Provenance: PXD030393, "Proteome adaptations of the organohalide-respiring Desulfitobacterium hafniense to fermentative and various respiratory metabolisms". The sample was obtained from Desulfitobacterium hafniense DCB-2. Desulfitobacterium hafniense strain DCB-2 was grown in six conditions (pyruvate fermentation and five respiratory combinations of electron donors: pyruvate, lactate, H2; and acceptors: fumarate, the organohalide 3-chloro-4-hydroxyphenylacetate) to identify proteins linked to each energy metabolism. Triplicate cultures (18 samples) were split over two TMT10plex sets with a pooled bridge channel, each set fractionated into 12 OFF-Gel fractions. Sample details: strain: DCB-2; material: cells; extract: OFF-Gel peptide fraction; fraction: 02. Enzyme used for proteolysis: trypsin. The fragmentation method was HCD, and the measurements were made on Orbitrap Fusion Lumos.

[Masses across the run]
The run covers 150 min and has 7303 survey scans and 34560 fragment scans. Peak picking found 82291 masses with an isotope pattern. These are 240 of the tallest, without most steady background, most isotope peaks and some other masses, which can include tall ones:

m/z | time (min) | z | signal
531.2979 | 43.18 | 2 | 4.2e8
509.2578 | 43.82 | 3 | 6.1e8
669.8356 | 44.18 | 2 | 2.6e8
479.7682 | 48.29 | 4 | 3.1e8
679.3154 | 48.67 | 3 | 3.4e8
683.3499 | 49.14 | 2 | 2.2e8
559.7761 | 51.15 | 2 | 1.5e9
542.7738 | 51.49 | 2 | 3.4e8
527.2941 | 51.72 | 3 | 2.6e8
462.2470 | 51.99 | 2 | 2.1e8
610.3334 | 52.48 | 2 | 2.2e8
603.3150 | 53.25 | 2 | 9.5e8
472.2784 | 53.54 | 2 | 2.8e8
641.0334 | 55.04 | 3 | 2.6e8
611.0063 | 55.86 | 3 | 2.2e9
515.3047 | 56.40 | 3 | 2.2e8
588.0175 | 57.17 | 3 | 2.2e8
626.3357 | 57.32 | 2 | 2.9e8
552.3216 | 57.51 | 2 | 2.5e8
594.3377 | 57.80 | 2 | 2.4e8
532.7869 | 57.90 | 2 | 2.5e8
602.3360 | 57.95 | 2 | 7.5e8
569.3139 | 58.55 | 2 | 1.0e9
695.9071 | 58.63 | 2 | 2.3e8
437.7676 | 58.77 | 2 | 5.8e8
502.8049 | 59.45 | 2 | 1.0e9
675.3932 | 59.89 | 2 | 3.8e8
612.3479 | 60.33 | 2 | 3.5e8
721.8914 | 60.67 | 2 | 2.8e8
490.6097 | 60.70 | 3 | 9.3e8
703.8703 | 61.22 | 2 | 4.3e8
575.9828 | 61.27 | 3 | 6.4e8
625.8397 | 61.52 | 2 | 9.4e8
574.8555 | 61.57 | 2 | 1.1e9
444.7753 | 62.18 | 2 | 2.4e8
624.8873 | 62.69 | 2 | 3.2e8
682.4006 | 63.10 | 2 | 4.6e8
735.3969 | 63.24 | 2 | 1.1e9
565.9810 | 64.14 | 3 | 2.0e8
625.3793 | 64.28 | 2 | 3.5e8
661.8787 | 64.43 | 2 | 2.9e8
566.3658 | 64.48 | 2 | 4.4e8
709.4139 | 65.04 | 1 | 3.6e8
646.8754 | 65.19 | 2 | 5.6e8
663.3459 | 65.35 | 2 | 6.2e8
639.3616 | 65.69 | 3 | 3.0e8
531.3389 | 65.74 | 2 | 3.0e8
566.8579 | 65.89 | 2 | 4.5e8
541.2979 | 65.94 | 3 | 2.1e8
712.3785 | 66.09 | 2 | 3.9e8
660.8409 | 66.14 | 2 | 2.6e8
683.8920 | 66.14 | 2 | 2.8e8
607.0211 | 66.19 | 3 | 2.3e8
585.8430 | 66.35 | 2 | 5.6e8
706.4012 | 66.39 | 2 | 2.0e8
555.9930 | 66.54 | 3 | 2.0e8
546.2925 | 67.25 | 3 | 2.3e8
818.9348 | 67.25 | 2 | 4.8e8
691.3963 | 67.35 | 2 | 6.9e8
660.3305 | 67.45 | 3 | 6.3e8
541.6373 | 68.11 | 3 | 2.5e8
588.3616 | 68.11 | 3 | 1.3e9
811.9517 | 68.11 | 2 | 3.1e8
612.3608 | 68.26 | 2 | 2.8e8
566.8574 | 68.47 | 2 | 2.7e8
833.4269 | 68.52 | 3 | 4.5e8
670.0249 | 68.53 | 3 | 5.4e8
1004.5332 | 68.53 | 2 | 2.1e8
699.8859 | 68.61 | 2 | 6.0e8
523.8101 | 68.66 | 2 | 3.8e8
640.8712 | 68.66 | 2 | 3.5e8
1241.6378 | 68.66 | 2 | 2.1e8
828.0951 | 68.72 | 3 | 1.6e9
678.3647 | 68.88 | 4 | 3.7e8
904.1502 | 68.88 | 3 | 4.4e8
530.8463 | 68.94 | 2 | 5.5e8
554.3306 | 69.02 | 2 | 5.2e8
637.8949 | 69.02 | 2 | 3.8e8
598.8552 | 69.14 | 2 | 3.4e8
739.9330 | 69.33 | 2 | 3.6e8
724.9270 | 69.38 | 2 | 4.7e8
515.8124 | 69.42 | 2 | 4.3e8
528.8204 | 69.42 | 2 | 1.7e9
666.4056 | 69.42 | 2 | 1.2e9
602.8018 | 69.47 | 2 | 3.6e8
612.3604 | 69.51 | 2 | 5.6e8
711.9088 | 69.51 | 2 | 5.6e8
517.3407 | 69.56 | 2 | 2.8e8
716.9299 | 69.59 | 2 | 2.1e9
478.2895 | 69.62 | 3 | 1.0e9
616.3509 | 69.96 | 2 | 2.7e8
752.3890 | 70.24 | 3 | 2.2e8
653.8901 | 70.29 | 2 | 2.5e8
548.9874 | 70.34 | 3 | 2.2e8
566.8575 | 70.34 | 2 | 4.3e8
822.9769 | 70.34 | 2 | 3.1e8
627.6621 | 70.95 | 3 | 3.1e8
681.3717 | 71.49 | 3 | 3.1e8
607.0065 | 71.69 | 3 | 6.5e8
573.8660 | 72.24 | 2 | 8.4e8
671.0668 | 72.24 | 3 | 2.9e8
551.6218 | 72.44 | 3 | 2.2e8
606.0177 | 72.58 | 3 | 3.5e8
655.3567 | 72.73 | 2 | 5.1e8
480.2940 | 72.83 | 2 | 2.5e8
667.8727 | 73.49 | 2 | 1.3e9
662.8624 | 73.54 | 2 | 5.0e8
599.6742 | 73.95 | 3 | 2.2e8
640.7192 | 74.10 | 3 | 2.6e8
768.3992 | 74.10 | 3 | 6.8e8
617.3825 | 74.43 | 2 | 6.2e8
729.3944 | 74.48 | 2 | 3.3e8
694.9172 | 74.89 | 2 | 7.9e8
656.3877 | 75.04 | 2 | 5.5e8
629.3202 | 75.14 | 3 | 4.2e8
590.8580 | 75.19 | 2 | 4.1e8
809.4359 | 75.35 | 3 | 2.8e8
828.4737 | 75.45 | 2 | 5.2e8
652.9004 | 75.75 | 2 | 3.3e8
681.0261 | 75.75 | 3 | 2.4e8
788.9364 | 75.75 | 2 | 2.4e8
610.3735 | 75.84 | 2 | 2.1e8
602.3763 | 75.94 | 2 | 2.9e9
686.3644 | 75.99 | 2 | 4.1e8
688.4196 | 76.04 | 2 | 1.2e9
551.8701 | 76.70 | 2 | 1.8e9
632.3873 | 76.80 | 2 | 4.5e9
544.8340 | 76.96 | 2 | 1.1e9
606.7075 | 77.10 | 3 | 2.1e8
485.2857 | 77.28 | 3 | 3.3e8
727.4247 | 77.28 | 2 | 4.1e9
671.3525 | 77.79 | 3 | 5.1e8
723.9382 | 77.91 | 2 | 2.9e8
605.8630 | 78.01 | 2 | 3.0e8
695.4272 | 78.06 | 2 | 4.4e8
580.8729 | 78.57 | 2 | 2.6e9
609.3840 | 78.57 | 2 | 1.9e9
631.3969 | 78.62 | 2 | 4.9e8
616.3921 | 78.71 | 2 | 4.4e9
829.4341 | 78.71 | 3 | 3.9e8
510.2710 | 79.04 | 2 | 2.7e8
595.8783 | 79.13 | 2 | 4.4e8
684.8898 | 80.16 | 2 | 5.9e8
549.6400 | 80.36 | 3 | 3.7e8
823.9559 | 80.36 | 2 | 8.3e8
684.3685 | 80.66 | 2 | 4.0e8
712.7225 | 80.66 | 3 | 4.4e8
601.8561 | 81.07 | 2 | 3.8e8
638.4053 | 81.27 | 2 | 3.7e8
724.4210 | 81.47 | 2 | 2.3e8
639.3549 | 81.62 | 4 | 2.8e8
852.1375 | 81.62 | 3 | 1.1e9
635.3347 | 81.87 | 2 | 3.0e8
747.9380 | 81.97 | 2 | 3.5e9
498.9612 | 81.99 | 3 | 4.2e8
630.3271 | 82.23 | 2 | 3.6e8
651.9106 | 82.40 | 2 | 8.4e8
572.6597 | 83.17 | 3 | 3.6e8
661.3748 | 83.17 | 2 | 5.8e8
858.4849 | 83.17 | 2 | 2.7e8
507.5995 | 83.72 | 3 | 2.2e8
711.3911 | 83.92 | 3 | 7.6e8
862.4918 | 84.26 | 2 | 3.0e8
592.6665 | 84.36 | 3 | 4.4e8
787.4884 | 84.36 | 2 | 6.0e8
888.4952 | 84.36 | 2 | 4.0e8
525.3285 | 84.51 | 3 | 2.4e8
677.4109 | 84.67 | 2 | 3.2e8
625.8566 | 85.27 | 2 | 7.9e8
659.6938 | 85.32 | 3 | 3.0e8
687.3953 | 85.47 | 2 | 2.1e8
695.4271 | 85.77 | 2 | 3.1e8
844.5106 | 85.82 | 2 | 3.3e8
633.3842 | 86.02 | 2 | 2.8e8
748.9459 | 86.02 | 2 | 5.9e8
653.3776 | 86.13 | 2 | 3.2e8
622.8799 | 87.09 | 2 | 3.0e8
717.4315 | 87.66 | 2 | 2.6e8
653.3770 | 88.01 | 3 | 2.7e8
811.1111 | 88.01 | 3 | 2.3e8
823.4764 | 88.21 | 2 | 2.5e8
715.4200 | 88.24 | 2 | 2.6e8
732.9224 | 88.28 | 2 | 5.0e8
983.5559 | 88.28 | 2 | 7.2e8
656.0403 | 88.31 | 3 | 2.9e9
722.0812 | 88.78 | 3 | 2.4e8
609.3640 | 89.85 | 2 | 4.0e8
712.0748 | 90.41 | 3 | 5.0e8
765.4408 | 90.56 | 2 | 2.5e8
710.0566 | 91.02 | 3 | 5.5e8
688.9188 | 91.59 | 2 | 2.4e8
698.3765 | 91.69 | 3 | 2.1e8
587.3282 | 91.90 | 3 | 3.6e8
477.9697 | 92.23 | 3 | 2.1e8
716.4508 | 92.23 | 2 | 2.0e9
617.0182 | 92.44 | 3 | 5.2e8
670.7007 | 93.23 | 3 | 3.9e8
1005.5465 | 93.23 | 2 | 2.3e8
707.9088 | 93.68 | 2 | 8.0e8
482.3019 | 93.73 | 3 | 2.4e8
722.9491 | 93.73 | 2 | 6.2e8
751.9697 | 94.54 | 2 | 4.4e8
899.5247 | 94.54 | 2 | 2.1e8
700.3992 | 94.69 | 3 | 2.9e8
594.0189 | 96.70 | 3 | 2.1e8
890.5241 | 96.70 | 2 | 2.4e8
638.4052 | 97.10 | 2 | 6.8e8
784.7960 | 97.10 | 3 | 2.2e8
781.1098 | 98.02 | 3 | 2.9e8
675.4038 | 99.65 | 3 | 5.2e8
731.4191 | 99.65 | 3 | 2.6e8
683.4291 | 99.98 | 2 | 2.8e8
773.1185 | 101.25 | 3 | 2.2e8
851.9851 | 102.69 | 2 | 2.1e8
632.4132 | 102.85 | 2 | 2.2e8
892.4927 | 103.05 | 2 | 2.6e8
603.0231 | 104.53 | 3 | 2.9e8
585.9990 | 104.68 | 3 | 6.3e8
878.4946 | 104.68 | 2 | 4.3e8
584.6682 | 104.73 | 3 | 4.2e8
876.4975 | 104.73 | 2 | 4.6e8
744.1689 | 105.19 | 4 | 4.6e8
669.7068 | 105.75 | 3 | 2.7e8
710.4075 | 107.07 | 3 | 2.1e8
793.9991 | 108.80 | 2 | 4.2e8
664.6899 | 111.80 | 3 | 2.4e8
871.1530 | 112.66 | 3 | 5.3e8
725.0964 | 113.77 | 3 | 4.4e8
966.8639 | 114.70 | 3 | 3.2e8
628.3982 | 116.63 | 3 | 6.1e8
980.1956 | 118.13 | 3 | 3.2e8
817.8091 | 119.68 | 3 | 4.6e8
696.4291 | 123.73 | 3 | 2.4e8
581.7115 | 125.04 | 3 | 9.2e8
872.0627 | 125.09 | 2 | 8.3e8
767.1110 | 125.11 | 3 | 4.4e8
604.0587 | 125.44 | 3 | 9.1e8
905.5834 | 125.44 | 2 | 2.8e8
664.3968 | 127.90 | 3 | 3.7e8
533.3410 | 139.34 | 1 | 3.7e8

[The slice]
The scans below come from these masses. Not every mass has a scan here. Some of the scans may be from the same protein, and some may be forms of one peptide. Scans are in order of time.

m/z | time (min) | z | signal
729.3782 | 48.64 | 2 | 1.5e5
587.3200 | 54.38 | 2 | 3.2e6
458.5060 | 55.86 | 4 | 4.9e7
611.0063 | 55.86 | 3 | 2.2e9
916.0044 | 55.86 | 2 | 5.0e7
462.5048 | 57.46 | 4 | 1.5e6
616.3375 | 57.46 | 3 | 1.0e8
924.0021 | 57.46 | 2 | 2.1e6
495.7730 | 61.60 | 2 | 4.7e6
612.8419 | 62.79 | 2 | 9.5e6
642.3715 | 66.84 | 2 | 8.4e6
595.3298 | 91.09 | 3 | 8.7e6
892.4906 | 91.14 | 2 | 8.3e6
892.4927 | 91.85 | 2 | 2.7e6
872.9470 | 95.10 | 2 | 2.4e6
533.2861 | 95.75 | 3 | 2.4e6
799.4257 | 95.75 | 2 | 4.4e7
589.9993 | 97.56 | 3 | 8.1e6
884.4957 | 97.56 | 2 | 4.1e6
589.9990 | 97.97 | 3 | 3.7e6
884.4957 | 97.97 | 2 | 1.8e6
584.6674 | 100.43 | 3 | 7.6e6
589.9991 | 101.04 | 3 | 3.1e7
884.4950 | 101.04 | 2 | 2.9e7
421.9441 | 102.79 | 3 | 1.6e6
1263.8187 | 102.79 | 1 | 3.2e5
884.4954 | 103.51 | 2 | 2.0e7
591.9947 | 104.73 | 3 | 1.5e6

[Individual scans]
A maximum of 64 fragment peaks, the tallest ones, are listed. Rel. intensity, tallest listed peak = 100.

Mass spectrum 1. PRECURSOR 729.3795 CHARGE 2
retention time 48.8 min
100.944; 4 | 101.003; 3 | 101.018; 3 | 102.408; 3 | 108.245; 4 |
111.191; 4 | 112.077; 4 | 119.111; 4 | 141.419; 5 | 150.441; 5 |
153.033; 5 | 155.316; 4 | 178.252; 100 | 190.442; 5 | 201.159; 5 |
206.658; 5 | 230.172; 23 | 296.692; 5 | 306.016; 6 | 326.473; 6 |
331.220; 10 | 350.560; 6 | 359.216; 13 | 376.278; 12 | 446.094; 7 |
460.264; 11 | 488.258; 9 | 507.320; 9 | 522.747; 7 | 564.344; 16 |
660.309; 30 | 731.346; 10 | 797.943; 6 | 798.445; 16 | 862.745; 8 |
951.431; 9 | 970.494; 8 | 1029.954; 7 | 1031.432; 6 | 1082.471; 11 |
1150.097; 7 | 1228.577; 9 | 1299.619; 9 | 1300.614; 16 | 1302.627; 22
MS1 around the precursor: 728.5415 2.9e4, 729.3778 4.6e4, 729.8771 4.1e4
Proposed peptide: (tmt)-EEGDAYGMK(tmt)
Estimated probability: 99%
Next best: none in contention
Annotation:
y1	376.278
y2	507.320
y3	564.344
y5	798.445
y7	970.494
b1	359.216
b2	488.258
b4	660.309
b5	731.346
b7	951.431
b8	1082.471
a1	331.220
a2	460.264
whole tag	230.172

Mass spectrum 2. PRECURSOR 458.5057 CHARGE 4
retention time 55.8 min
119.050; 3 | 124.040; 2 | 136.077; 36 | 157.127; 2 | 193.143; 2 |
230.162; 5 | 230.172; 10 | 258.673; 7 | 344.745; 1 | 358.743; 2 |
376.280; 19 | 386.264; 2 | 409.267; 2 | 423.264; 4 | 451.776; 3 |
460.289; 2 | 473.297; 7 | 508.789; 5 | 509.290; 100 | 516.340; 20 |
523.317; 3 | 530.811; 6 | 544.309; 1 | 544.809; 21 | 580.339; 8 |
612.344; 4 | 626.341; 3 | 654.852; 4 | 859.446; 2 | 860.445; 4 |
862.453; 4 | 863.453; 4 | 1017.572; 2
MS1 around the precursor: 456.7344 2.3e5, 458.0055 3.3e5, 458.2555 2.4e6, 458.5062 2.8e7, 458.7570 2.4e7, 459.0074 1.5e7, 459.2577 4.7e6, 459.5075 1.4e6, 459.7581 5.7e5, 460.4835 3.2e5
Proposed peptide: (tmt)-K(tmt)EEGDAYGM(ox)K(tmt)
Estimated probability: 99%
Next best: none in contention
Annotation:
y1	376.280
y2	523.317
y3	580.339
b2^2	358.743
b3^2	423.264
b4^2	451.776
b5	1017.572
b5^2	509.290
b6^2	544.809
b7^2	626.341
b8^2	654.852
y3-64	516.340
imm Y	136.077
whole tag	230.172

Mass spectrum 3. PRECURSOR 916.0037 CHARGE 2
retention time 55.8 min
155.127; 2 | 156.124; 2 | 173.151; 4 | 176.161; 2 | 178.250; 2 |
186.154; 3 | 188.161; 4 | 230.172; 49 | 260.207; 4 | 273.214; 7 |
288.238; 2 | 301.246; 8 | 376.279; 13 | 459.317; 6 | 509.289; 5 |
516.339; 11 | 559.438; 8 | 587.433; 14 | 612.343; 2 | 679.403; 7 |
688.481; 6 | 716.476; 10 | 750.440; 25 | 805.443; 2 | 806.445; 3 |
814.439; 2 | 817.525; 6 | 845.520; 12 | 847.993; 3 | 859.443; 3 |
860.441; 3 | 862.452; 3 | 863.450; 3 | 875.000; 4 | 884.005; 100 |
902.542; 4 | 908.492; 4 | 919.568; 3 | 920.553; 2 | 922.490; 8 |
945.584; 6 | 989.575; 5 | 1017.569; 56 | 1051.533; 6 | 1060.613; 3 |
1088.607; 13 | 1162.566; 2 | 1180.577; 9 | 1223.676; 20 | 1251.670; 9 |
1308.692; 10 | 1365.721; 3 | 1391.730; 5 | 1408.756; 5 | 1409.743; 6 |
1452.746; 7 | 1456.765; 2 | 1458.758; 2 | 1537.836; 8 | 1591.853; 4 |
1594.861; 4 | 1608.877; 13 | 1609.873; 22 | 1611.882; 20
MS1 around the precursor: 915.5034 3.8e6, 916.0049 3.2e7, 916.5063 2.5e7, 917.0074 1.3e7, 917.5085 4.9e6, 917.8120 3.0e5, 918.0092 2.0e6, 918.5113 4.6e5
The same neutral mass as scan 2, at another charge and at about the same time. Shared peaks include that scan's b5, b5^2 and y1.
Proposed peptide: (tmt)-K(tmt)EEGDAYGM(ox)K(tmt)
Estimated probability: 99%
Next best: none in contention
Annotation:
y1	376.279
y5	814.439
b1	587.433
b2	716.476
b3	845.520
b4	902.542
b5	1017.569
b5^2	509.289
b6	1088.607
b7	1251.670
b8	1308.692
y2-64	459.317
y3-64	516.339
y4-64	679.403
y5-64	750.440
y7-64	922.490
y8-64	1051.533
y9-64	1180.577
b9-64	1391.730
a1	559.438
a2	688.481
a3	817.525
a5	989.575
a6	1060.613
a7	1223.676
parent-64^2	884.005
whole tag	230.172

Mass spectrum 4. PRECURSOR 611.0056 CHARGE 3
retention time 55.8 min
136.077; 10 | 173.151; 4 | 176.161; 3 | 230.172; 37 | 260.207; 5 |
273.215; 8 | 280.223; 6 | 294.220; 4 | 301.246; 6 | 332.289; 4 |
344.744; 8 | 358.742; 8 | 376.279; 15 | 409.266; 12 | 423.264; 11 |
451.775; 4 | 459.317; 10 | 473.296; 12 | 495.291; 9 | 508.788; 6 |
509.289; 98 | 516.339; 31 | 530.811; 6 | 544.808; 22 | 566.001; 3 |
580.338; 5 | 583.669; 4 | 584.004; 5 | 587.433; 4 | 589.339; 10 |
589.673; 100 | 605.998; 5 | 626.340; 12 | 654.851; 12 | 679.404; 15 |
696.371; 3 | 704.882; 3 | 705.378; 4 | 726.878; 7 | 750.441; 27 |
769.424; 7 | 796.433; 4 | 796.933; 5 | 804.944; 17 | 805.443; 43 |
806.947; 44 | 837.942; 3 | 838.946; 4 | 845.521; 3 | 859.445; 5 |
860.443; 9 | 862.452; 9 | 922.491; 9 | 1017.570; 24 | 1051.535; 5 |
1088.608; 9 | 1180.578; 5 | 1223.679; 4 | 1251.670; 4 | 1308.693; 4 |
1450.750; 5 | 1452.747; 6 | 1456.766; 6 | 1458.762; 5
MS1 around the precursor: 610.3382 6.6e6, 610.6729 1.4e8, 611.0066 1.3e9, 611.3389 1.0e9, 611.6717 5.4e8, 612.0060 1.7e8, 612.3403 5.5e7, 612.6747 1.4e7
The same neutral mass as scan 2, in a different charge state and at about the same time. Recurring here: scan 2's b4^2, b5, b5^2, b6^2, b7^2, b8^2, y1 and y3.
Proposed peptide: (tmt)-K(tmt)EEGDAYGM(ox)K(tmt)
Estimated probability: 99%
Next best: none in contention
Annotation:
y1	376.279
y3	580.338
b1	587.433
b1^2	294.220
b2^2	358.742
b3	845.521
b3^2	423.264
b4^2	451.775
b5	1017.570
b5^2	509.289
b6	1088.608
b6^2	544.808
b7	1251.670
b7^2	626.340
b8	1308.693
b8^2	654.851
y2-64	459.317
y3-64	516.339
y4-64	679.404
y5-64	750.441
y7-64	922.491
y8-64	1051.535
y9-64	1180.578
a7	1223.679
parent-64^3	589.673
imm Y	136.077
whole tag	230.172

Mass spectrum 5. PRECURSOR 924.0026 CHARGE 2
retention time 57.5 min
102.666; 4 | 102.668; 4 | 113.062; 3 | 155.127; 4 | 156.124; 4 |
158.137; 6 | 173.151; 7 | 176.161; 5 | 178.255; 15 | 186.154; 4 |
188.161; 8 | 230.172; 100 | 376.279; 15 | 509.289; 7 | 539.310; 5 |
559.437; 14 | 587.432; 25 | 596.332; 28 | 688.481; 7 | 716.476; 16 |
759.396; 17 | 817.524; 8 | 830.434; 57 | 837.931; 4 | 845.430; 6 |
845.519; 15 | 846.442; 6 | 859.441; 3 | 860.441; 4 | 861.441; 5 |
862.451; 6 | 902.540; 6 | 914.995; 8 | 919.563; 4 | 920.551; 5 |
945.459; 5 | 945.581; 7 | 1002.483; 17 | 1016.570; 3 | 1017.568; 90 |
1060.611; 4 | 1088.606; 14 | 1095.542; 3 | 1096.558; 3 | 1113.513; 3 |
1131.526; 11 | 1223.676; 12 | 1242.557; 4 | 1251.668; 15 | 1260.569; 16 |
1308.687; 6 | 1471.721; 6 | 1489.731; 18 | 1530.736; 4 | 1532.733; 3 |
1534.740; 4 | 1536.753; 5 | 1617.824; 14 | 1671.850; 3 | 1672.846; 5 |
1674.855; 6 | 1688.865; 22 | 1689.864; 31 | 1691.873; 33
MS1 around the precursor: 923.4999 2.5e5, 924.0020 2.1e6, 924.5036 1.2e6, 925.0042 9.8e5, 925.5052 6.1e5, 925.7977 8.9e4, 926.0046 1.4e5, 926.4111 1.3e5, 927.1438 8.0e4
Against scan 4, this peptide measures about 16.00 Da heavier. Shared peaks include scan 4's b1, b3, b5, b5^2, b6, b7, b8 and y1. Shifted by that mass: that scan's y3 to 596.332.
Proposed peptide: (tmt)-K(tmt)EEGDAYGM(diox)K(tmt)
Estimated probability: 90%
Next best: none in contention
Annotation:
y1	376.279
y2	539.310
y3	596.332
y4	759.396
y5	830.434
y6	945.459
y7	1002.483
y8	1131.526
y9	1260.569
b1	587.432
b2	716.476
b3	845.519
b4	902.540
b5	1017.568
b5^2	509.289
b6	1088.606
b7	1251.668
b8	1308.687
b9	1471.721
y8-18	1113.513
y9-18	1242.557
a1	559.437
a2	688.481
a3	817.524
a6	1060.611
a7	1223.676
parent-18^2	914.995
whole tag	230.172

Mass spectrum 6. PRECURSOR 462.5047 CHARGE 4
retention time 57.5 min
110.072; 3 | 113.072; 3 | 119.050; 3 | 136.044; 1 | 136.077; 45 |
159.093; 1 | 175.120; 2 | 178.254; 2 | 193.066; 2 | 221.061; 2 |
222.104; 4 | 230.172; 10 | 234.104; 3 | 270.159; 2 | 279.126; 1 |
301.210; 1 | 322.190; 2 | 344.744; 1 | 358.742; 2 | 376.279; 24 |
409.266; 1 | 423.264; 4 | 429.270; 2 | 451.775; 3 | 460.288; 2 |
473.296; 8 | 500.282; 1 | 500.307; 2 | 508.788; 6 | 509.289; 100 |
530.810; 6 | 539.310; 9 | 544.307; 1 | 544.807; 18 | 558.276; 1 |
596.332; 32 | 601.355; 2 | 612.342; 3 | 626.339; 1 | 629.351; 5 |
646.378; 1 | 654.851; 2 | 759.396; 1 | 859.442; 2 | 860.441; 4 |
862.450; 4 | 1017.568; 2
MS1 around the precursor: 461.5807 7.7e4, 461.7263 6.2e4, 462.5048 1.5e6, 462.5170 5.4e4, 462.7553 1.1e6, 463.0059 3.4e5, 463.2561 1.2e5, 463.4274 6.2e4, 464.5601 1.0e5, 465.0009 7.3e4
The same neutral mass as scan 5, at another charge and at about the same time. The peaks in common include that scan's b5, b5^2, y1, y2, y3 and y4.
Proposed peptide: (tmt)-K(tmt)EEGDAYGM(diox)K(tmt)
Estimated probability: 90%
Next best: none in contention
Annotation:
y1	376.279
y2	539.310
y2^2	270.159
y3	596.332
y4	759.396
b2^2	358.742
b3^2	423.264
b4^2	451.775
b5	1017.568
b5^2	509.289
b6^2	544.807
b7^2	626.339
b8^2	654.851
b5-18^2	500.282
int. GM(diox)-28	193.066
int. GM(diox)	221.061
imm Y	136.077
whole tag	230.172

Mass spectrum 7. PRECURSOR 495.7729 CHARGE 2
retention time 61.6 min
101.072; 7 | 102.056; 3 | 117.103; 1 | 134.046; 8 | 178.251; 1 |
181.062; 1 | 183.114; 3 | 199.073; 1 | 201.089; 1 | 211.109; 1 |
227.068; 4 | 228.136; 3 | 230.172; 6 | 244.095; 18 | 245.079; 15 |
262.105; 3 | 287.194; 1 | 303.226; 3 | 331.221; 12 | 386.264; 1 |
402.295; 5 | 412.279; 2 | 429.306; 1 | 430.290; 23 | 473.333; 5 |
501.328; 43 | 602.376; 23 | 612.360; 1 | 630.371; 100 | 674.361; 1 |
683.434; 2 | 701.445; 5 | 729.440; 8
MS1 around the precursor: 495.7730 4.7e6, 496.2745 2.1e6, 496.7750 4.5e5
Proposed peptide: (tmt)-TVAEVQD
Estimated probability: 99%
Next best: none in contention
Annotation:
y1	134.046
y2	262.105
b1	331.221
b2	430.290
b3	501.328
b4	630.371
b5	729.440
y2-18	244.095
y2-17	245.079
b2-18	412.279
b4-18	612.360
a1	303.226
a2	402.295
a3	473.333
a4	602.376
a5	701.445
int. AE	201.089
int. VQ	228.136
imm Q	101.072
imm E	102.056
whole tag	230.172

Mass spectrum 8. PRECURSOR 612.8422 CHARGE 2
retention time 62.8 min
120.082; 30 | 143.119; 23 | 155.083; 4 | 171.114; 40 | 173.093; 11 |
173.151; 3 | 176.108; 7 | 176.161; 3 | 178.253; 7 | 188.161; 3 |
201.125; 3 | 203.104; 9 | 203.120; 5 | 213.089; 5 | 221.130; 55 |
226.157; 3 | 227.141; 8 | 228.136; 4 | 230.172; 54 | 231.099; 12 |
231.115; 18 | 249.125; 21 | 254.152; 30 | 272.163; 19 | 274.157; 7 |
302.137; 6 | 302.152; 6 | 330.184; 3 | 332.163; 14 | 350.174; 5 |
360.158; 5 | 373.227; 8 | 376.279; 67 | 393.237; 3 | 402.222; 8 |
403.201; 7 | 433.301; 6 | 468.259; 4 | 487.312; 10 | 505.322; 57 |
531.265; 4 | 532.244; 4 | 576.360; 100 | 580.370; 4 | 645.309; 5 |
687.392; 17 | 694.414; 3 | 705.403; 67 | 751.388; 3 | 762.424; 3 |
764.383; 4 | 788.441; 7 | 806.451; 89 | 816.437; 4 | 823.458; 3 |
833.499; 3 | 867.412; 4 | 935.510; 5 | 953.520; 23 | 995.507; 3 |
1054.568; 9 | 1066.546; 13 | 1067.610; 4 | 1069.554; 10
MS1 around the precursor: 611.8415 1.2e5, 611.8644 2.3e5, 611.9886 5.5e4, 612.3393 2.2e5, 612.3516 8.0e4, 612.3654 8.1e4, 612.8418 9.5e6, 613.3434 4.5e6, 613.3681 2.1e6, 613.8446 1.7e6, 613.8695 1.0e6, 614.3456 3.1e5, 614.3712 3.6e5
Proposed peptide: VATFTEAEK(tmt)
Estimated probability: 99%
Next best: none in contention
Annotation:
y1	376.279
y2	505.322
y3	576.360
y4	705.403
y5	806.451
y6	953.520
y7	1054.568
b2	171.114
b3	272.163
y2-18	487.312
y4-18	687.392
y5-18	788.441
y6-18	935.510
y6-18^2	468.259
b3-18	254.152
a2	143.119
int. AT-18	155.083
int. AT	173.093
int. TE-28	203.104
int. TE-18	213.089
int. TF-28	221.130
int. TE	231.099
int. TF-18	231.115
int. TF	249.125
int. TEA	302.137
int. TFT-18	332.163
int. TFT	350.174
imm F	120.082
whole tag	230.172

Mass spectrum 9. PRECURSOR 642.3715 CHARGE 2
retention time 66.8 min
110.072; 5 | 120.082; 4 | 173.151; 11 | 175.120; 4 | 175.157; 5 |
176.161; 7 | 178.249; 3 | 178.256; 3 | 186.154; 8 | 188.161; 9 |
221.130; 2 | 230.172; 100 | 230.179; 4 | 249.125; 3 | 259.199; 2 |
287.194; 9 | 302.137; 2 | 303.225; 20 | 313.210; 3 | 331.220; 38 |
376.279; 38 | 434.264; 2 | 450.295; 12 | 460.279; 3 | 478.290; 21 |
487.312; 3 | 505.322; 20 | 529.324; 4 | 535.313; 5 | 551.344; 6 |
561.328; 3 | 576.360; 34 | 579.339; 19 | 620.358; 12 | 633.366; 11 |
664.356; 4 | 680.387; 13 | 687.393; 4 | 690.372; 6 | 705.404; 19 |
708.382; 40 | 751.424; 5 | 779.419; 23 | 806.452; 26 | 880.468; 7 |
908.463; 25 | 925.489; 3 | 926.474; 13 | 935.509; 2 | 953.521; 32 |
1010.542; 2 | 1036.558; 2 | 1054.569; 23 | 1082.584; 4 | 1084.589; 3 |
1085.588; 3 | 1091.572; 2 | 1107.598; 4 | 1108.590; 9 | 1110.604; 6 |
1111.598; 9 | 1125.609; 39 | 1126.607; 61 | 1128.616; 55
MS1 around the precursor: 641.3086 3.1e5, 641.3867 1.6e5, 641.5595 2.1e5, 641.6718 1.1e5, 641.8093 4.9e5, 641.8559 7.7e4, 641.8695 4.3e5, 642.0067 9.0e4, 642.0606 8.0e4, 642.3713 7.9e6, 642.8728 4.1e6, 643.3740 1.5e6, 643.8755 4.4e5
Against scan 8, this peptide measures about 59.06 Da heavier. Shared peaks include scan 8's y1, y2, y3, y4, y5 and y6. Shifted by that mass: that scan's b3 to 331.220 (b1 here).
Proposed peptide: (tmt)-TFTEAEK(tmt)
Estimated probability: 99%
Next best: none in contention
Annotation:
y1	376.279
y2	505.322
y3	576.360
y4	705.404
y5	806.452
y6	953.521
b1	331.220
b2	478.290
b3	579.339
b4	708.382
b5	779.419
b6	908.463
y2-18	487.312
y4-18	687.393
y6-18	935.509
b2-18	460.279
b3-18	561.328
b4-18	690.372
a1	303.225
a2	450.295
a3	551.344
a4	680.387
a5	751.424
a6	880.468
parent-18^2	633.366
int. FT-28	221.130
int. FT	249.125
int. TEA	302.137
imm F	120.082
whole tag	230.172

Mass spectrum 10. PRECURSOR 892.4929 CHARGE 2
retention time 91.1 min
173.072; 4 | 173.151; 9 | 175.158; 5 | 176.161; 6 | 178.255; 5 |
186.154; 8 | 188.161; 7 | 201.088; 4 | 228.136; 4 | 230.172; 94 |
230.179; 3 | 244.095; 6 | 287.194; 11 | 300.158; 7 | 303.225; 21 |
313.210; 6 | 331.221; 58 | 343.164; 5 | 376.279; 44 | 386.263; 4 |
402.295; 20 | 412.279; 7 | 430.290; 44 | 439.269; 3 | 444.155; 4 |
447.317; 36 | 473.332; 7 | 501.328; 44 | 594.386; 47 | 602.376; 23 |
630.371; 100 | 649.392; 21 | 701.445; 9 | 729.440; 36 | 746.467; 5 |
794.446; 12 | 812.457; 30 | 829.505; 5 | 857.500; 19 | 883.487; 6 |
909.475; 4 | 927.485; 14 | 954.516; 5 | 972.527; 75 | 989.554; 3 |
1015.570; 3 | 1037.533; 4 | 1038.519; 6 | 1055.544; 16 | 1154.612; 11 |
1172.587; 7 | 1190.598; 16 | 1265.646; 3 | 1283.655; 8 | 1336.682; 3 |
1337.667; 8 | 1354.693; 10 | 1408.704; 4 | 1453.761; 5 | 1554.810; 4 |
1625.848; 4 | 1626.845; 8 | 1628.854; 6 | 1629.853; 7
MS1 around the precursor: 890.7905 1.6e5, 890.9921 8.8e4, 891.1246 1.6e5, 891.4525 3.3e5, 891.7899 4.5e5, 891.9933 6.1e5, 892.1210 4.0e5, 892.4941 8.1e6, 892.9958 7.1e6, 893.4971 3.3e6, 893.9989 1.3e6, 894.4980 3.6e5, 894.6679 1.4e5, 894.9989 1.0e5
Against scan 7, this peptide measures about 793.44 Da heavier. The peaks in common include that scan's b1, b2, b3, b4 and b5. Shifted by that mass: that scan's y1 to 927.485 (y5 here), y2 to 1055.544 (y6 here).
Proposed peptide: (tmt)-TVAEVQDW(diox)FAK(tmt)
Estimated probability: 90%
Next best: none in contention
Annotation:
y1	376.279
y2	447.317
y3	594.386
y4	812.457
y5	927.485
y6	1055.544
y7	1154.612
y8	1283.655
y9	1354.693
y10	1453.761
b1	331.221
b2	430.290
b3	501.328
b4	630.371
b5	729.440
b6	857.500
b7	972.527
b8	1190.598
b9	1337.667
b10	1408.704
y4-18	794.446
y5-18	909.475
y6-18	1037.533
y6-17	1038.519
y8-18	1265.646
y9-18	1336.682
b2-18	412.279
b7-18	954.516
b8-18	1172.587
a1	303.225
a2	402.295
a3	473.332
a4	602.376
a5	701.445
a6	829.505
parent-18^2	883.487
int. AE	201.088
int. VQ	228.136
int. QD	244.095
int. VAE	300.158
int. VQD	343.164
whole tag	230.172

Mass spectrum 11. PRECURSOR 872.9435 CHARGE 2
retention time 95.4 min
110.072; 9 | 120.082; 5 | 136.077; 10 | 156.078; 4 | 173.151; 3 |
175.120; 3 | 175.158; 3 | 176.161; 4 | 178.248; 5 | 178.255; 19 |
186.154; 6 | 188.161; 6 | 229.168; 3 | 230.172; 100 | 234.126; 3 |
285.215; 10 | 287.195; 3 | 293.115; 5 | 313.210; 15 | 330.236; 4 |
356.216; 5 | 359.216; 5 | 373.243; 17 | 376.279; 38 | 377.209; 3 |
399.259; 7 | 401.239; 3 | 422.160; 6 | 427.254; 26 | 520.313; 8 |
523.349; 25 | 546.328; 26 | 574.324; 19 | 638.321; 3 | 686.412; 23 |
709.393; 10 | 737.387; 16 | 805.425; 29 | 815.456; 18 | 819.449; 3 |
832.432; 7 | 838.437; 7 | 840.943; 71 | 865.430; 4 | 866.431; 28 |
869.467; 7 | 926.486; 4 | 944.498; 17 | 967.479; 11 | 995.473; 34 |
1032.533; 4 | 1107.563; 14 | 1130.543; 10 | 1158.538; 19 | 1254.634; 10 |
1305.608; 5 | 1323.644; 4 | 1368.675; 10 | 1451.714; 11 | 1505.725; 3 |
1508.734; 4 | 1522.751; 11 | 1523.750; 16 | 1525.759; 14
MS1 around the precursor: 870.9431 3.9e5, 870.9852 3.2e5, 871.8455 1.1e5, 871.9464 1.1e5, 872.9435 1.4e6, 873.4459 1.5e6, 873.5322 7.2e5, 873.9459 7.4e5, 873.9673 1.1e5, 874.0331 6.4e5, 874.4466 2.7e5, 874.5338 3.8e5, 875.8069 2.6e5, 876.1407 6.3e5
Proposed peptide: (tmt)-M(ox)NFYEEYFK(tmt)
Estimated probability: 99%
Next best: none in contention
Annotation:
y1	376.279
y2	523.349
y3	686.412
y4	815.456
y5	944.498
y6	1107.563
y7	1254.634
y8	1368.675
b1	377.209
b3	638.321
y5-18	926.486
b2-64	427.254
b3-64	574.324
b4-64	737.387
b5-64	866.431
b6-64	995.473
b7-64	1158.538
b8-64	1305.608
parent-64^2	840.943
int. YEE	422.160
imm F	120.082
imm Y	136.077
whole tag	230.172

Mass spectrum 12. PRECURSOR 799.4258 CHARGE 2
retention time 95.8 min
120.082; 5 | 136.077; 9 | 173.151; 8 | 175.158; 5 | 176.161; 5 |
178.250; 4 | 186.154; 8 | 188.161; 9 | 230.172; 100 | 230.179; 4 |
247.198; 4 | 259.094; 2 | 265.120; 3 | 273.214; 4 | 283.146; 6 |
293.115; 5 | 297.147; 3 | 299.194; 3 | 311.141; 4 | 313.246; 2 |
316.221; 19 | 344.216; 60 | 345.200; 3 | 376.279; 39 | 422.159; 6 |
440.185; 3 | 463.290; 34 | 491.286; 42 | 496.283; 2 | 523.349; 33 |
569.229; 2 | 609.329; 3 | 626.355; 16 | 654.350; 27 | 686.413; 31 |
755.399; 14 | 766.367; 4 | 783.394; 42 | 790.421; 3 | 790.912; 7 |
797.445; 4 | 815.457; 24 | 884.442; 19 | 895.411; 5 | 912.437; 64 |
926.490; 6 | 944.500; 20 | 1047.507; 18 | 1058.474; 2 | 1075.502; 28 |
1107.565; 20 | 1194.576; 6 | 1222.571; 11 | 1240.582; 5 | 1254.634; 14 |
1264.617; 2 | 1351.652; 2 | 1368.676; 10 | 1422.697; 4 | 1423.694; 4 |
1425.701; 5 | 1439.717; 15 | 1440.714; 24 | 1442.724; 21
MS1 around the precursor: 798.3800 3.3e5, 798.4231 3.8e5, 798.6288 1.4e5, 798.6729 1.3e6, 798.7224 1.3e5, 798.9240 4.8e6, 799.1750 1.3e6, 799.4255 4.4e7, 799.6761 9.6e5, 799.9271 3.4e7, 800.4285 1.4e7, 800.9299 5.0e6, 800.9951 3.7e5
Compared with scan 11, the neutral mass is about 147.04 Da lighter. Shared peaks include scan 11's y1, y2, y3, y4, y5, y6 and y7. Moved by the same mass: that scan's b3 to 491.286 (b2 here).
Proposed peptide: (tmt)-NFYEEYFK(tmt)
Estimated probability: 99%
Next best: none in contention
Annotation:
y1	376.279
y2	523.349
y3	686.413
y4	815.457
y5	944.500
y6	1107.565
y7	1254.634
b1	344.216
b2	491.286
b3	654.350
b4	783.394
b5	912.437
b6	1075.502
b7	1222.571
y4-18	797.445
y5-18	926.490
b4-17	766.367
b5-17	895.411
b6-17	1058.474
a1	316.221
a2	463.290
a3	626.355
a4	755.399
a5	884.442
a6	1047.507
a7	1194.576
parent-18^2	790.421
parent-17^2	790.912
int. EE	259.094
int. YE-28	265.120
int. FY-28	283.146
int. YE	293.115
int. FY	311.141
int. YEE	422.159
int. FYE	440.185
int. FYEE	569.229
imm F	120.082
imm Y	136.077
whole tag	230.172

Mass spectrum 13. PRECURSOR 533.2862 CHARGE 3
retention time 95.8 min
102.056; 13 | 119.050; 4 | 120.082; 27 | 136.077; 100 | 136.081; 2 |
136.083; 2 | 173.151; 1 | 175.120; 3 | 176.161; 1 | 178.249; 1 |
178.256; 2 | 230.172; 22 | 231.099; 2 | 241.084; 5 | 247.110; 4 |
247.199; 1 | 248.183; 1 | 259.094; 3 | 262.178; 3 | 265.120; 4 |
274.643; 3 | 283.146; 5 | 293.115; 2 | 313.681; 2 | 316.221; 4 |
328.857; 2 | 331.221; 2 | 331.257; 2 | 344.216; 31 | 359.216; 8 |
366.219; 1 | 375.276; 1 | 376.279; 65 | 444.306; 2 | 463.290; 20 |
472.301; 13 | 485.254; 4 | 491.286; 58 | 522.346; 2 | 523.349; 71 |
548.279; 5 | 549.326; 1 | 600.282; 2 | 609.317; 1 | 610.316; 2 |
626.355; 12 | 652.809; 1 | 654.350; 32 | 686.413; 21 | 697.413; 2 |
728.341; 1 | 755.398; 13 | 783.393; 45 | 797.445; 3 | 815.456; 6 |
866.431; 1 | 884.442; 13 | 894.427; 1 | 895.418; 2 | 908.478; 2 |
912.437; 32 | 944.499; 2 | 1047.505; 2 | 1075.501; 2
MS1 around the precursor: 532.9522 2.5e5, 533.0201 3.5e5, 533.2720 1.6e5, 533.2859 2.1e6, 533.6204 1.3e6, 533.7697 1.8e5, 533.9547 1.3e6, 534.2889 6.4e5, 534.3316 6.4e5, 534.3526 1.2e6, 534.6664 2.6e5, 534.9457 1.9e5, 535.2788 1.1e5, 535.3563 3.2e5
Same neutral mass as scan 12, in a different charge state and at about the same time. The peaks in common include that scan's b4, b5, b6, y1, y2, y3, y4 and y5.
Proposed peptide: (tmt)-NFYEEYFK(tmt)
Estimated probability: 99%
Next best: none in contention
Annotation:
y1	376.279
y2	523.349
y2^2	262.178
y3	686.413
y4	815.456
y5	944.499
b1	344.216
b2	491.286
b3	654.350
b4	783.393
b5	912.437
b6	1075.501
y4-18	797.445
b5-18	894.427
b5-17	895.418
a1	316.221
a2	463.290
a3	626.355
a4	755.398
a5	884.442
a6	1047.505
int. EE-28	231.099
int. EE-18	241.084
int. EE	259.094
int. YE-28	265.120
int. YE	293.115
imm E	102.056
imm F	120.082
imm Y	136.077
whole tag	230.172

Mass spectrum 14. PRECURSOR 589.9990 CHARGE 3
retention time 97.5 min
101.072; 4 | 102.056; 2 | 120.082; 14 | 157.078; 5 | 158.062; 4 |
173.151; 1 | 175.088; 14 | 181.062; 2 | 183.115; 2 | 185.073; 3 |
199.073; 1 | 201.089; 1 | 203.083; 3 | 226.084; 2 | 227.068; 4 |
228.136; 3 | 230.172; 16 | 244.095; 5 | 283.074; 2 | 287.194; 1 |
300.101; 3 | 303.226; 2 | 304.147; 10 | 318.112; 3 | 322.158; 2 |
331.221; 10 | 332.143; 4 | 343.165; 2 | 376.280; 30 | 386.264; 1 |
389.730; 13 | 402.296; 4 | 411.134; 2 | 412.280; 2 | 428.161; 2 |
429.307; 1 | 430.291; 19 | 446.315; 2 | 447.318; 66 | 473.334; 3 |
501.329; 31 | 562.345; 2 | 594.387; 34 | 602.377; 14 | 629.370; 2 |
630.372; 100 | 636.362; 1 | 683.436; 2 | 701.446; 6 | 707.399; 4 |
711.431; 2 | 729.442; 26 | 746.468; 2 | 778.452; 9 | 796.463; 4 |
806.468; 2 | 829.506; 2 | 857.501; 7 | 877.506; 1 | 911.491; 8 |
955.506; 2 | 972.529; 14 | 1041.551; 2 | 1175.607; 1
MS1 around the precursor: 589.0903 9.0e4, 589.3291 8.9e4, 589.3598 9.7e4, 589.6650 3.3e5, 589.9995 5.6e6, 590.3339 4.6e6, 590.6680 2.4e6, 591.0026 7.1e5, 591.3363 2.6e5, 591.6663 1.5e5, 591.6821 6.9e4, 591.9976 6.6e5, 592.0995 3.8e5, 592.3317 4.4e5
Against scan 10, the neutral mass is about 16.00 Da lighter. Shared peaks include scan 10's b3, b4, b5, b6, b7, y1, y2 and y3. Moved by the same mass: scan 10's y4 to 796.463, y5 to 911.491.
Proposed peptide: (tmt)-TVAEVQDW(ox)FAK(tmt)
Estimated probability: 90%
Next best: none in contention
Annotation:
y1	376.280
y2	447.318
y3	594.387
y4	796.463
y5	911.491
b1	331.221
b2	430.291
b3	501.329
b4	630.372
b5	729.442
b6	857.501
b7	972.529
y2-18	429.307
y4-18	778.452
b2-18	412.280
b5-18	711.431
b7-17	955.506
a1	303.226
a2	402.296
a3	473.334
a4	602.377
a5	701.446
a6	829.506
int. AE	201.089
int. VQ	228.136
int. QD	244.095
int. DW(ox)	318.112
int. VQD	343.165
imm Q	101.072
imm E	102.056
imm F	120.082
whole tag	230.172

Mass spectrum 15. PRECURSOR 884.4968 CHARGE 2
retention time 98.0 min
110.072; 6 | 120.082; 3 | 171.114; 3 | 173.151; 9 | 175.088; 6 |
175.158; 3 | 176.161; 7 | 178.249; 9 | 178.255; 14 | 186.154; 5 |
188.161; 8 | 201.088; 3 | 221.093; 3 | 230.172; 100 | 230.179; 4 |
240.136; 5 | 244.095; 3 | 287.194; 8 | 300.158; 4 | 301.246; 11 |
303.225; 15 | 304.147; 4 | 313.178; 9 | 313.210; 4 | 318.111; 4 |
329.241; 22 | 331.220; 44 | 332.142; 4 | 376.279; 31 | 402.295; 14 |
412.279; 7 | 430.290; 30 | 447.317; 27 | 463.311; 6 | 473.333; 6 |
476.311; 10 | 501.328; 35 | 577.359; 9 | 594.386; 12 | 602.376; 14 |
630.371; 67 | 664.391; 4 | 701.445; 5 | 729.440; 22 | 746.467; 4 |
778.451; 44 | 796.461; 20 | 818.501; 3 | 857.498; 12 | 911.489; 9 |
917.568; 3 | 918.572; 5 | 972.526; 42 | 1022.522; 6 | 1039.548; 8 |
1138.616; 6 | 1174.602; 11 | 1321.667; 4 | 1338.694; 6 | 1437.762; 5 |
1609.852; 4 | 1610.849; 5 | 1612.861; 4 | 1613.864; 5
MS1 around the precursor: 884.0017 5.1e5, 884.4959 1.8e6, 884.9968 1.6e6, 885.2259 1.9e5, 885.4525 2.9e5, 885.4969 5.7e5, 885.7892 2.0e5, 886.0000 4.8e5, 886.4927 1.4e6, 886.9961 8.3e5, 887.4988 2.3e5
The same neutral mass as scan 14, at another charge and at about the same time. Shared peaks include scan 14's b5, b6, b7, y1, y2, y3, y4 and y5.
Proposed peptide: (tmt)-TVAEVQDW(ox)FAK(tmt)
Estimated probability: 90%
Next best: none in contention
Annotation:
y1	376.279
y2	447.317
y3	594.386
y4	796.461
y5	911.489
y6	1039.548
y7	1138.616
y9	1338.694
y10	1437.762
b1	331.220
b2	430.290
b3	501.328
b4	630.371
b5	729.440
b6	857.498
b7	972.526
b8	1174.602
b9	1321.667
y3-17	577.359
y4-18	778.451
y6-17	1022.522
b2-18	412.279
a1	303.225
a2	402.295
a3	473.333
a4	602.376
a5	701.445
int. VA	171.114
int. AE	201.088
int. QD	244.095
int. VAE	300.158
int. DW(ox)	318.111
imm F	120.082
whole tag	230.172

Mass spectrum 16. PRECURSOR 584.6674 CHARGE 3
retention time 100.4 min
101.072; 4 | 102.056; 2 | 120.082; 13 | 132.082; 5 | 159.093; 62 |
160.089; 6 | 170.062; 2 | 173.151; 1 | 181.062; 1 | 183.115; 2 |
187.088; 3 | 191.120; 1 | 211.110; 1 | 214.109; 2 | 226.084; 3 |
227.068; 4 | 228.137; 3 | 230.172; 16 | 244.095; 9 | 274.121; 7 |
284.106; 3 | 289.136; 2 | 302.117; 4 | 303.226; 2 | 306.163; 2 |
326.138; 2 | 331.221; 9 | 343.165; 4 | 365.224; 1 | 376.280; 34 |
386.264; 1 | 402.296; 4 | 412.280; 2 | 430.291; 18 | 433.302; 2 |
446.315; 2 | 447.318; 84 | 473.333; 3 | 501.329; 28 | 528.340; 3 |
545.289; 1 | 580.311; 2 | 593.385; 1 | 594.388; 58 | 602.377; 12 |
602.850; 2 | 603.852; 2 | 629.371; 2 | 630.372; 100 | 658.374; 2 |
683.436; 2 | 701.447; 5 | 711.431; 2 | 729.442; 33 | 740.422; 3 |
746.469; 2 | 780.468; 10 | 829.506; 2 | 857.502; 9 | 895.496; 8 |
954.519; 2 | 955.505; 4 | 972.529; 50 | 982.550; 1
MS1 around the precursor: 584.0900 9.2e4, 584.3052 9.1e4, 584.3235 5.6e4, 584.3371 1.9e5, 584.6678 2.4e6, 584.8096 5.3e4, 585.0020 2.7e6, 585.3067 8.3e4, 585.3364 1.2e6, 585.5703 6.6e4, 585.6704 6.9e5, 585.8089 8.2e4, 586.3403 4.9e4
Against scan 14, this peptide measures about 15.99 Da lighter. The peaks in common include that scan's b3, b4, b5, b6, b7, y1, y2 and y3. Moved by the same mass: that scan's y4 to 780.468, y5 to 895.496.
Proposed peptide: (tmt)-TVAEVQDWFAK(tmt)
Estimated probability: 99%
Next best: none in contention
Annotation:
y1	376.280
y2	447.318
y3	594.388
y4	780.468
y5	895.496
b1	331.221
b2	430.291
b3	501.329
b4	630.372
b5	729.442
b6	857.502
b7	972.529
b2-18	412.280
b5-18	711.431
b7-18	954.519
b7-17	955.505
a1	303.226
a2	402.296
a3	473.333
a4	602.377
a5	701.447
a6	829.506
int. VQ	228.137
int. QD	244.095
int. DW-28	274.121
int. DW	302.117
int. VQD	343.165
imm Q	101.072
imm E	102.056
imm F	120.082
imm W	159.093
whole tag	230.172

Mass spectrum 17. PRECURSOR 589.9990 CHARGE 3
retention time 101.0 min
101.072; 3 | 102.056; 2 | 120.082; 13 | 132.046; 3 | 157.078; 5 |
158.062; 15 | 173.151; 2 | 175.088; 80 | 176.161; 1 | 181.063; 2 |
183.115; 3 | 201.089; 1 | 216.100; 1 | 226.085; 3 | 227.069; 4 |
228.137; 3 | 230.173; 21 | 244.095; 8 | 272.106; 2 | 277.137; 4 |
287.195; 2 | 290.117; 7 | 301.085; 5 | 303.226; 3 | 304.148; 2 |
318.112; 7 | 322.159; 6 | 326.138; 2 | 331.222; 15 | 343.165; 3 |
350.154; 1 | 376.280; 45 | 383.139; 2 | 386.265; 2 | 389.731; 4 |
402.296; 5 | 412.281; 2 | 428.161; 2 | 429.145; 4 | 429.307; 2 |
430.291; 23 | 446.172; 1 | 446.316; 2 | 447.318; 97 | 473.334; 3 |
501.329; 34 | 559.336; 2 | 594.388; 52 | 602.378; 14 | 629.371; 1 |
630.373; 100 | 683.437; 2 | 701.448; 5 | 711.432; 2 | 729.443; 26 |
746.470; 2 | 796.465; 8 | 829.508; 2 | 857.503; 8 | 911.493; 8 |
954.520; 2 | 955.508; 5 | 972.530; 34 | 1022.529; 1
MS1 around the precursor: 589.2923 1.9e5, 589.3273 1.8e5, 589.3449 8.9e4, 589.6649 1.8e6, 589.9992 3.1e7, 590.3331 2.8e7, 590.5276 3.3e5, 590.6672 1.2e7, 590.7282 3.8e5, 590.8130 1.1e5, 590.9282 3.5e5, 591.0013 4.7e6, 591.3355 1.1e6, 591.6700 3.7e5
Same precursor as scan 14, but 3 min later. Shared peaks include that scan's b5, b6, b7, y1, y2, y3, y4 and y5.
Proposed peptide: (tmt)-TVAEVQDW(ox)FAK(tmt)
Estimated probability: 90%
Next best: none in contention
Annotation:
y1	376.280
y2	447.318
y3	594.388
y4	796.465
y5	911.493
b1	331.222
b2	430.291
b3	501.329
b4	630.373
b5	729.443
b6	857.503
b7	972.530
y2-18	429.307
y6-17	1022.529
b2-18	412.281
b5-18	711.432
b7-18	954.520
b7-17	955.508
a1	303.226
a2	402.296
a3	473.334
a4	602.378
a5	701.448
a6	829.508
int. AE	201.089
int. QD-28	216.100
int. VQ	228.137
int. QD	244.095
int. DW(ox)-28	290.117
int. DW(ox)	318.112
int. W(ox)F-28	322.159
int. VQD	343.165
int. W(ox)F	350.154
int. QDW(ox)	446.172
imm Q	101.072
imm E	102.056
imm F	120.082
whole tag	230.173

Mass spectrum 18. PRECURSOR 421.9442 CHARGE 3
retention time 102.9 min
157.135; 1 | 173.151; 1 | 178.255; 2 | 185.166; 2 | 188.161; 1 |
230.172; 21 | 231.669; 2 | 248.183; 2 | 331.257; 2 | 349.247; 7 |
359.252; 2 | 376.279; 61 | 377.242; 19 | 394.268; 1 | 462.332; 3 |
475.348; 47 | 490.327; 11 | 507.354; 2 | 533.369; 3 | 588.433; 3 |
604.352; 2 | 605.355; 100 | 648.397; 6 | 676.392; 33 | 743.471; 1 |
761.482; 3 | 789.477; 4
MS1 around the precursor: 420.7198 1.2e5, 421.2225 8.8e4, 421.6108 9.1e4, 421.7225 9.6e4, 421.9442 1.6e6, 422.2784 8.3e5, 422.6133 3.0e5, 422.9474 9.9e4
Proposed peptide: (tmt)-FIDALVK(tmt)
Estimated probability: 99%
Next best: none in contention
Annotation:
y1	376.279
y2	475.348
y3	588.433
b1	377.242
b2	490.327
b3	605.355
b4	676.392
b5	789.477
y1-17	359.252
a1	349.247
a2	462.332
a4	648.397
a5	761.482
whole tag	230.172

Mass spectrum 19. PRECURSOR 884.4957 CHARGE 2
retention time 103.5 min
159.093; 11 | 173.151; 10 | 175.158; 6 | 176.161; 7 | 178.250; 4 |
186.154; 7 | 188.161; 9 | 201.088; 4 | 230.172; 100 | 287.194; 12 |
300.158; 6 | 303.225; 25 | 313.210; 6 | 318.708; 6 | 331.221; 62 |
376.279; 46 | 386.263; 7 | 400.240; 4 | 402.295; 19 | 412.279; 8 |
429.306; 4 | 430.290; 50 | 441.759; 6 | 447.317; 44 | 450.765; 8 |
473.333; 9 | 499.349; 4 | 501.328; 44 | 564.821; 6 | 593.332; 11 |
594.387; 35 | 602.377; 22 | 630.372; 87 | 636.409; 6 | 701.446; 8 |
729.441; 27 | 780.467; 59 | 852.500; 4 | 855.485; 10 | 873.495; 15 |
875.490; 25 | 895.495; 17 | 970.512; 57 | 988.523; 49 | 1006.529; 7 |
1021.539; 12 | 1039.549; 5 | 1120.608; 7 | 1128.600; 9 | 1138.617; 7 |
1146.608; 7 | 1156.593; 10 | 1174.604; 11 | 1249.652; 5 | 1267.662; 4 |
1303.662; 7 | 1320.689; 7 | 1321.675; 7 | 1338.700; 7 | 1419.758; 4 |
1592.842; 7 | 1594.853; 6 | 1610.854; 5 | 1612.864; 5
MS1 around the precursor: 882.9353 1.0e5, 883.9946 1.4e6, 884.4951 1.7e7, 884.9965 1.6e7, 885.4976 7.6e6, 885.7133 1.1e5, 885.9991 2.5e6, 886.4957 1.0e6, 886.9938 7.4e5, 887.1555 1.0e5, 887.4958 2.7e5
Proposed peptide: unassigned

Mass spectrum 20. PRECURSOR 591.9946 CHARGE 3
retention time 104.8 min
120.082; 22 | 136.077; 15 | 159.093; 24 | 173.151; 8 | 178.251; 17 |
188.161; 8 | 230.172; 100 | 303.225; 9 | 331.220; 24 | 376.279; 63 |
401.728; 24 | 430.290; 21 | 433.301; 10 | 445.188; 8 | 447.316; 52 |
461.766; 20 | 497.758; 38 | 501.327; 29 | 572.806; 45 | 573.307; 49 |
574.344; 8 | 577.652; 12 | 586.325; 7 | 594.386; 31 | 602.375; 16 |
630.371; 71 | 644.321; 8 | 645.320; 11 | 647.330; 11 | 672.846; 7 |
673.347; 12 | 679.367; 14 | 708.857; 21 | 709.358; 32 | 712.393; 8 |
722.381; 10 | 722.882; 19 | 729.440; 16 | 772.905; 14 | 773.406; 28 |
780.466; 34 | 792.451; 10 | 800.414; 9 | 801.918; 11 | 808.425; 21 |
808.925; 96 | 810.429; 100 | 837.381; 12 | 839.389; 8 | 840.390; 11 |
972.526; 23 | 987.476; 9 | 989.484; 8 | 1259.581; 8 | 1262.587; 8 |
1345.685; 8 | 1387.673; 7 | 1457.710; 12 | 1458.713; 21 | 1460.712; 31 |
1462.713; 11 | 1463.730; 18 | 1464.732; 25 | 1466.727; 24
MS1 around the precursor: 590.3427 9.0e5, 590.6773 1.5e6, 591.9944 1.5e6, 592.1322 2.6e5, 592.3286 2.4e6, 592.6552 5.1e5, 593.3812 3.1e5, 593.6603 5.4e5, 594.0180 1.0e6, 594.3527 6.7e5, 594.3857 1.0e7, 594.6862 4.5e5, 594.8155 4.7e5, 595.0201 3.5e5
Compared with scan 16, the neutral mass is about 21.98 Da heavier. Shared peaks include that scan's b2, b3, b4, b5, y1, y2, y3 and y4.
Proposed peptide: (tmt)-TVAEVQDWFAK(tmt) with a sodium ion in place of a proton (+21.982 Da); the site is not settled
Estimated probability: 90%
Next best: none in contention
Annotation:
y1	376.279
y2	447.316
y3	594.386
y4	780.466
y7^2	572.806
y9^2	672.846
y10^2	722.381
b1	331.220
b2	430.290
b3	501.327
b4	630.371
b5	729.440
a1	303.225
a4	602.375
parent-17^3	586.325
imm F	120.082
imm W	159.093
whole tag	230.172
y7^2+i	573.307
y9^2+i	673.347

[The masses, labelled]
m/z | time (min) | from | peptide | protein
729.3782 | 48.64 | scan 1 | (tmt)-EEGDAYGMK(tmt) | Peptidoglycan-binding LysM (B8FSR2)
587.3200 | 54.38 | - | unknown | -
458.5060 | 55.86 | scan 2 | (tmt)-K(tmt)EEGDAYGM(ox)K(tmt) | Peptidoglycan-binding LysM (B8FSR2)
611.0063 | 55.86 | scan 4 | (tmt)-K(tmt)EEGDAYGM(ox)K(tmt) | Peptidoglycan-binding LysM (B8FSR2)
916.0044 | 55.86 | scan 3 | (tmt)-K(tmt)EEGDAYGM(ox)K(tmt) | Peptidoglycan-binding LysM (B8FSR2)
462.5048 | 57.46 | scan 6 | (tmt)-K(tmt)EEGDAYGM(diox)K(tmt) | Peptidoglycan-binding LysM (B8FSR2)
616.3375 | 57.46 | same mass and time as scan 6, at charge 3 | (tmt)-K(tmt)EEGDAYGM(diox)K(tmt) | Peptidoglycan-binding LysM (B8FSR2)
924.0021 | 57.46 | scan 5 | (tmt)-K(tmt)EEGDAYGM(diox)K(tmt) | Peptidoglycan-binding LysM (B8FSR2)
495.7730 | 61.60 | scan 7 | (tmt)-TVAEVQD | Peptidoglycan-binding LysM (B8FSR2)
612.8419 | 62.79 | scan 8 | VATFTEAEK(tmt) | Peptidoglycan-binding LysM (B8FSR2)
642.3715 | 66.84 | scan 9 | (tmt)-TFTEAEK(tmt) | Peptidoglycan-binding LysM (B8FSR2)
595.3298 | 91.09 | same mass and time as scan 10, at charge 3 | (tmt)-TVAEVQDW(diox)FAK(tmt) | Peptidoglycan-binding LysM (B8FSR2)
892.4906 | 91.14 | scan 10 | (tmt)-TVAEVQDW(diox)FAK(tmt) | Peptidoglycan-binding LysM (B8FSR2)
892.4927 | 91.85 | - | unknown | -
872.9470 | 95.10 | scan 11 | (tmt)-M(ox)NFYEEYFK(tmt) | Peptidoglycan-binding LysM (B8FSR2)
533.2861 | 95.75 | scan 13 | (tmt)-NFYEEYFK(tmt) | Peptidoglycan-binding LysM (B8FSR2)
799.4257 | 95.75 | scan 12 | (tmt)-NFYEEYFK(tmt) | Peptidoglycan-binding LysM (B8FSR2)
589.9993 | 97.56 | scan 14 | (tmt)-TVAEVQDW(ox)FAK(tmt) | Peptidoglycan-binding LysM (B8FSR2)
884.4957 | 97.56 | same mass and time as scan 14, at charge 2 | (tmt)-TVAEVQDW(ox)FAK(tmt) | Peptidoglycan-binding LysM (B8FSR2)
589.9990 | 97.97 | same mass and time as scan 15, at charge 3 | (tmt)-TVAEVQDW(ox)FAK(tmt) | Peptidoglycan-binding LysM (B8FSR2)
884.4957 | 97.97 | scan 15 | (tmt)-TVAEVQDW(ox)FAK(tmt) | Peptidoglycan-binding LysM (B8FSR2)
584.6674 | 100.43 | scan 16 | (tmt)-TVAEVQDWFAK(tmt) | Peptidoglycan-binding LysM (B8FSR2)
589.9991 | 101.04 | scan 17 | (tmt)-TVAEVQDW(ox)FAK(tmt) | Peptidoglycan-binding LysM (B8FSR2)
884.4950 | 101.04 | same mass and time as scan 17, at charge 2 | (tmt)-TVAEVQDW(ox)FAK(tmt) | Peptidoglycan-binding LysM (B8FSR2)
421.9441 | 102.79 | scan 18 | (tmt)-FIDALVK(tmt) | Peptidoglycan-binding LysM (B8FSR2)
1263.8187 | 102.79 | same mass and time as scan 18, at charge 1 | (tmt)-FIDALVK(tmt) | Peptidoglycan-binding LysM (B8FSR2)
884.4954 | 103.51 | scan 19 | unknown | -
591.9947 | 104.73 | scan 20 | (tmt)-TVAEVQDWFAK(tmt) with a sodium ion in place of a proton (+21.982 Da) (unlocalised) | Peptidoglycan-binding LysM (B8FSR2)

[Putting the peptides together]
- Scans 1, 2, 3, 4, 5, 6, 7, 8, 9, 10, 11, 12, 13, 14, 15, 16, 17, 18 and 20: 9 peptides of Peptidoglycan-binding LysM (Dhaf_2242, B8FSR2). These scans cover residues 222-231, 244-252, 255-265, 290-298 and 319-325 of its 334 residues.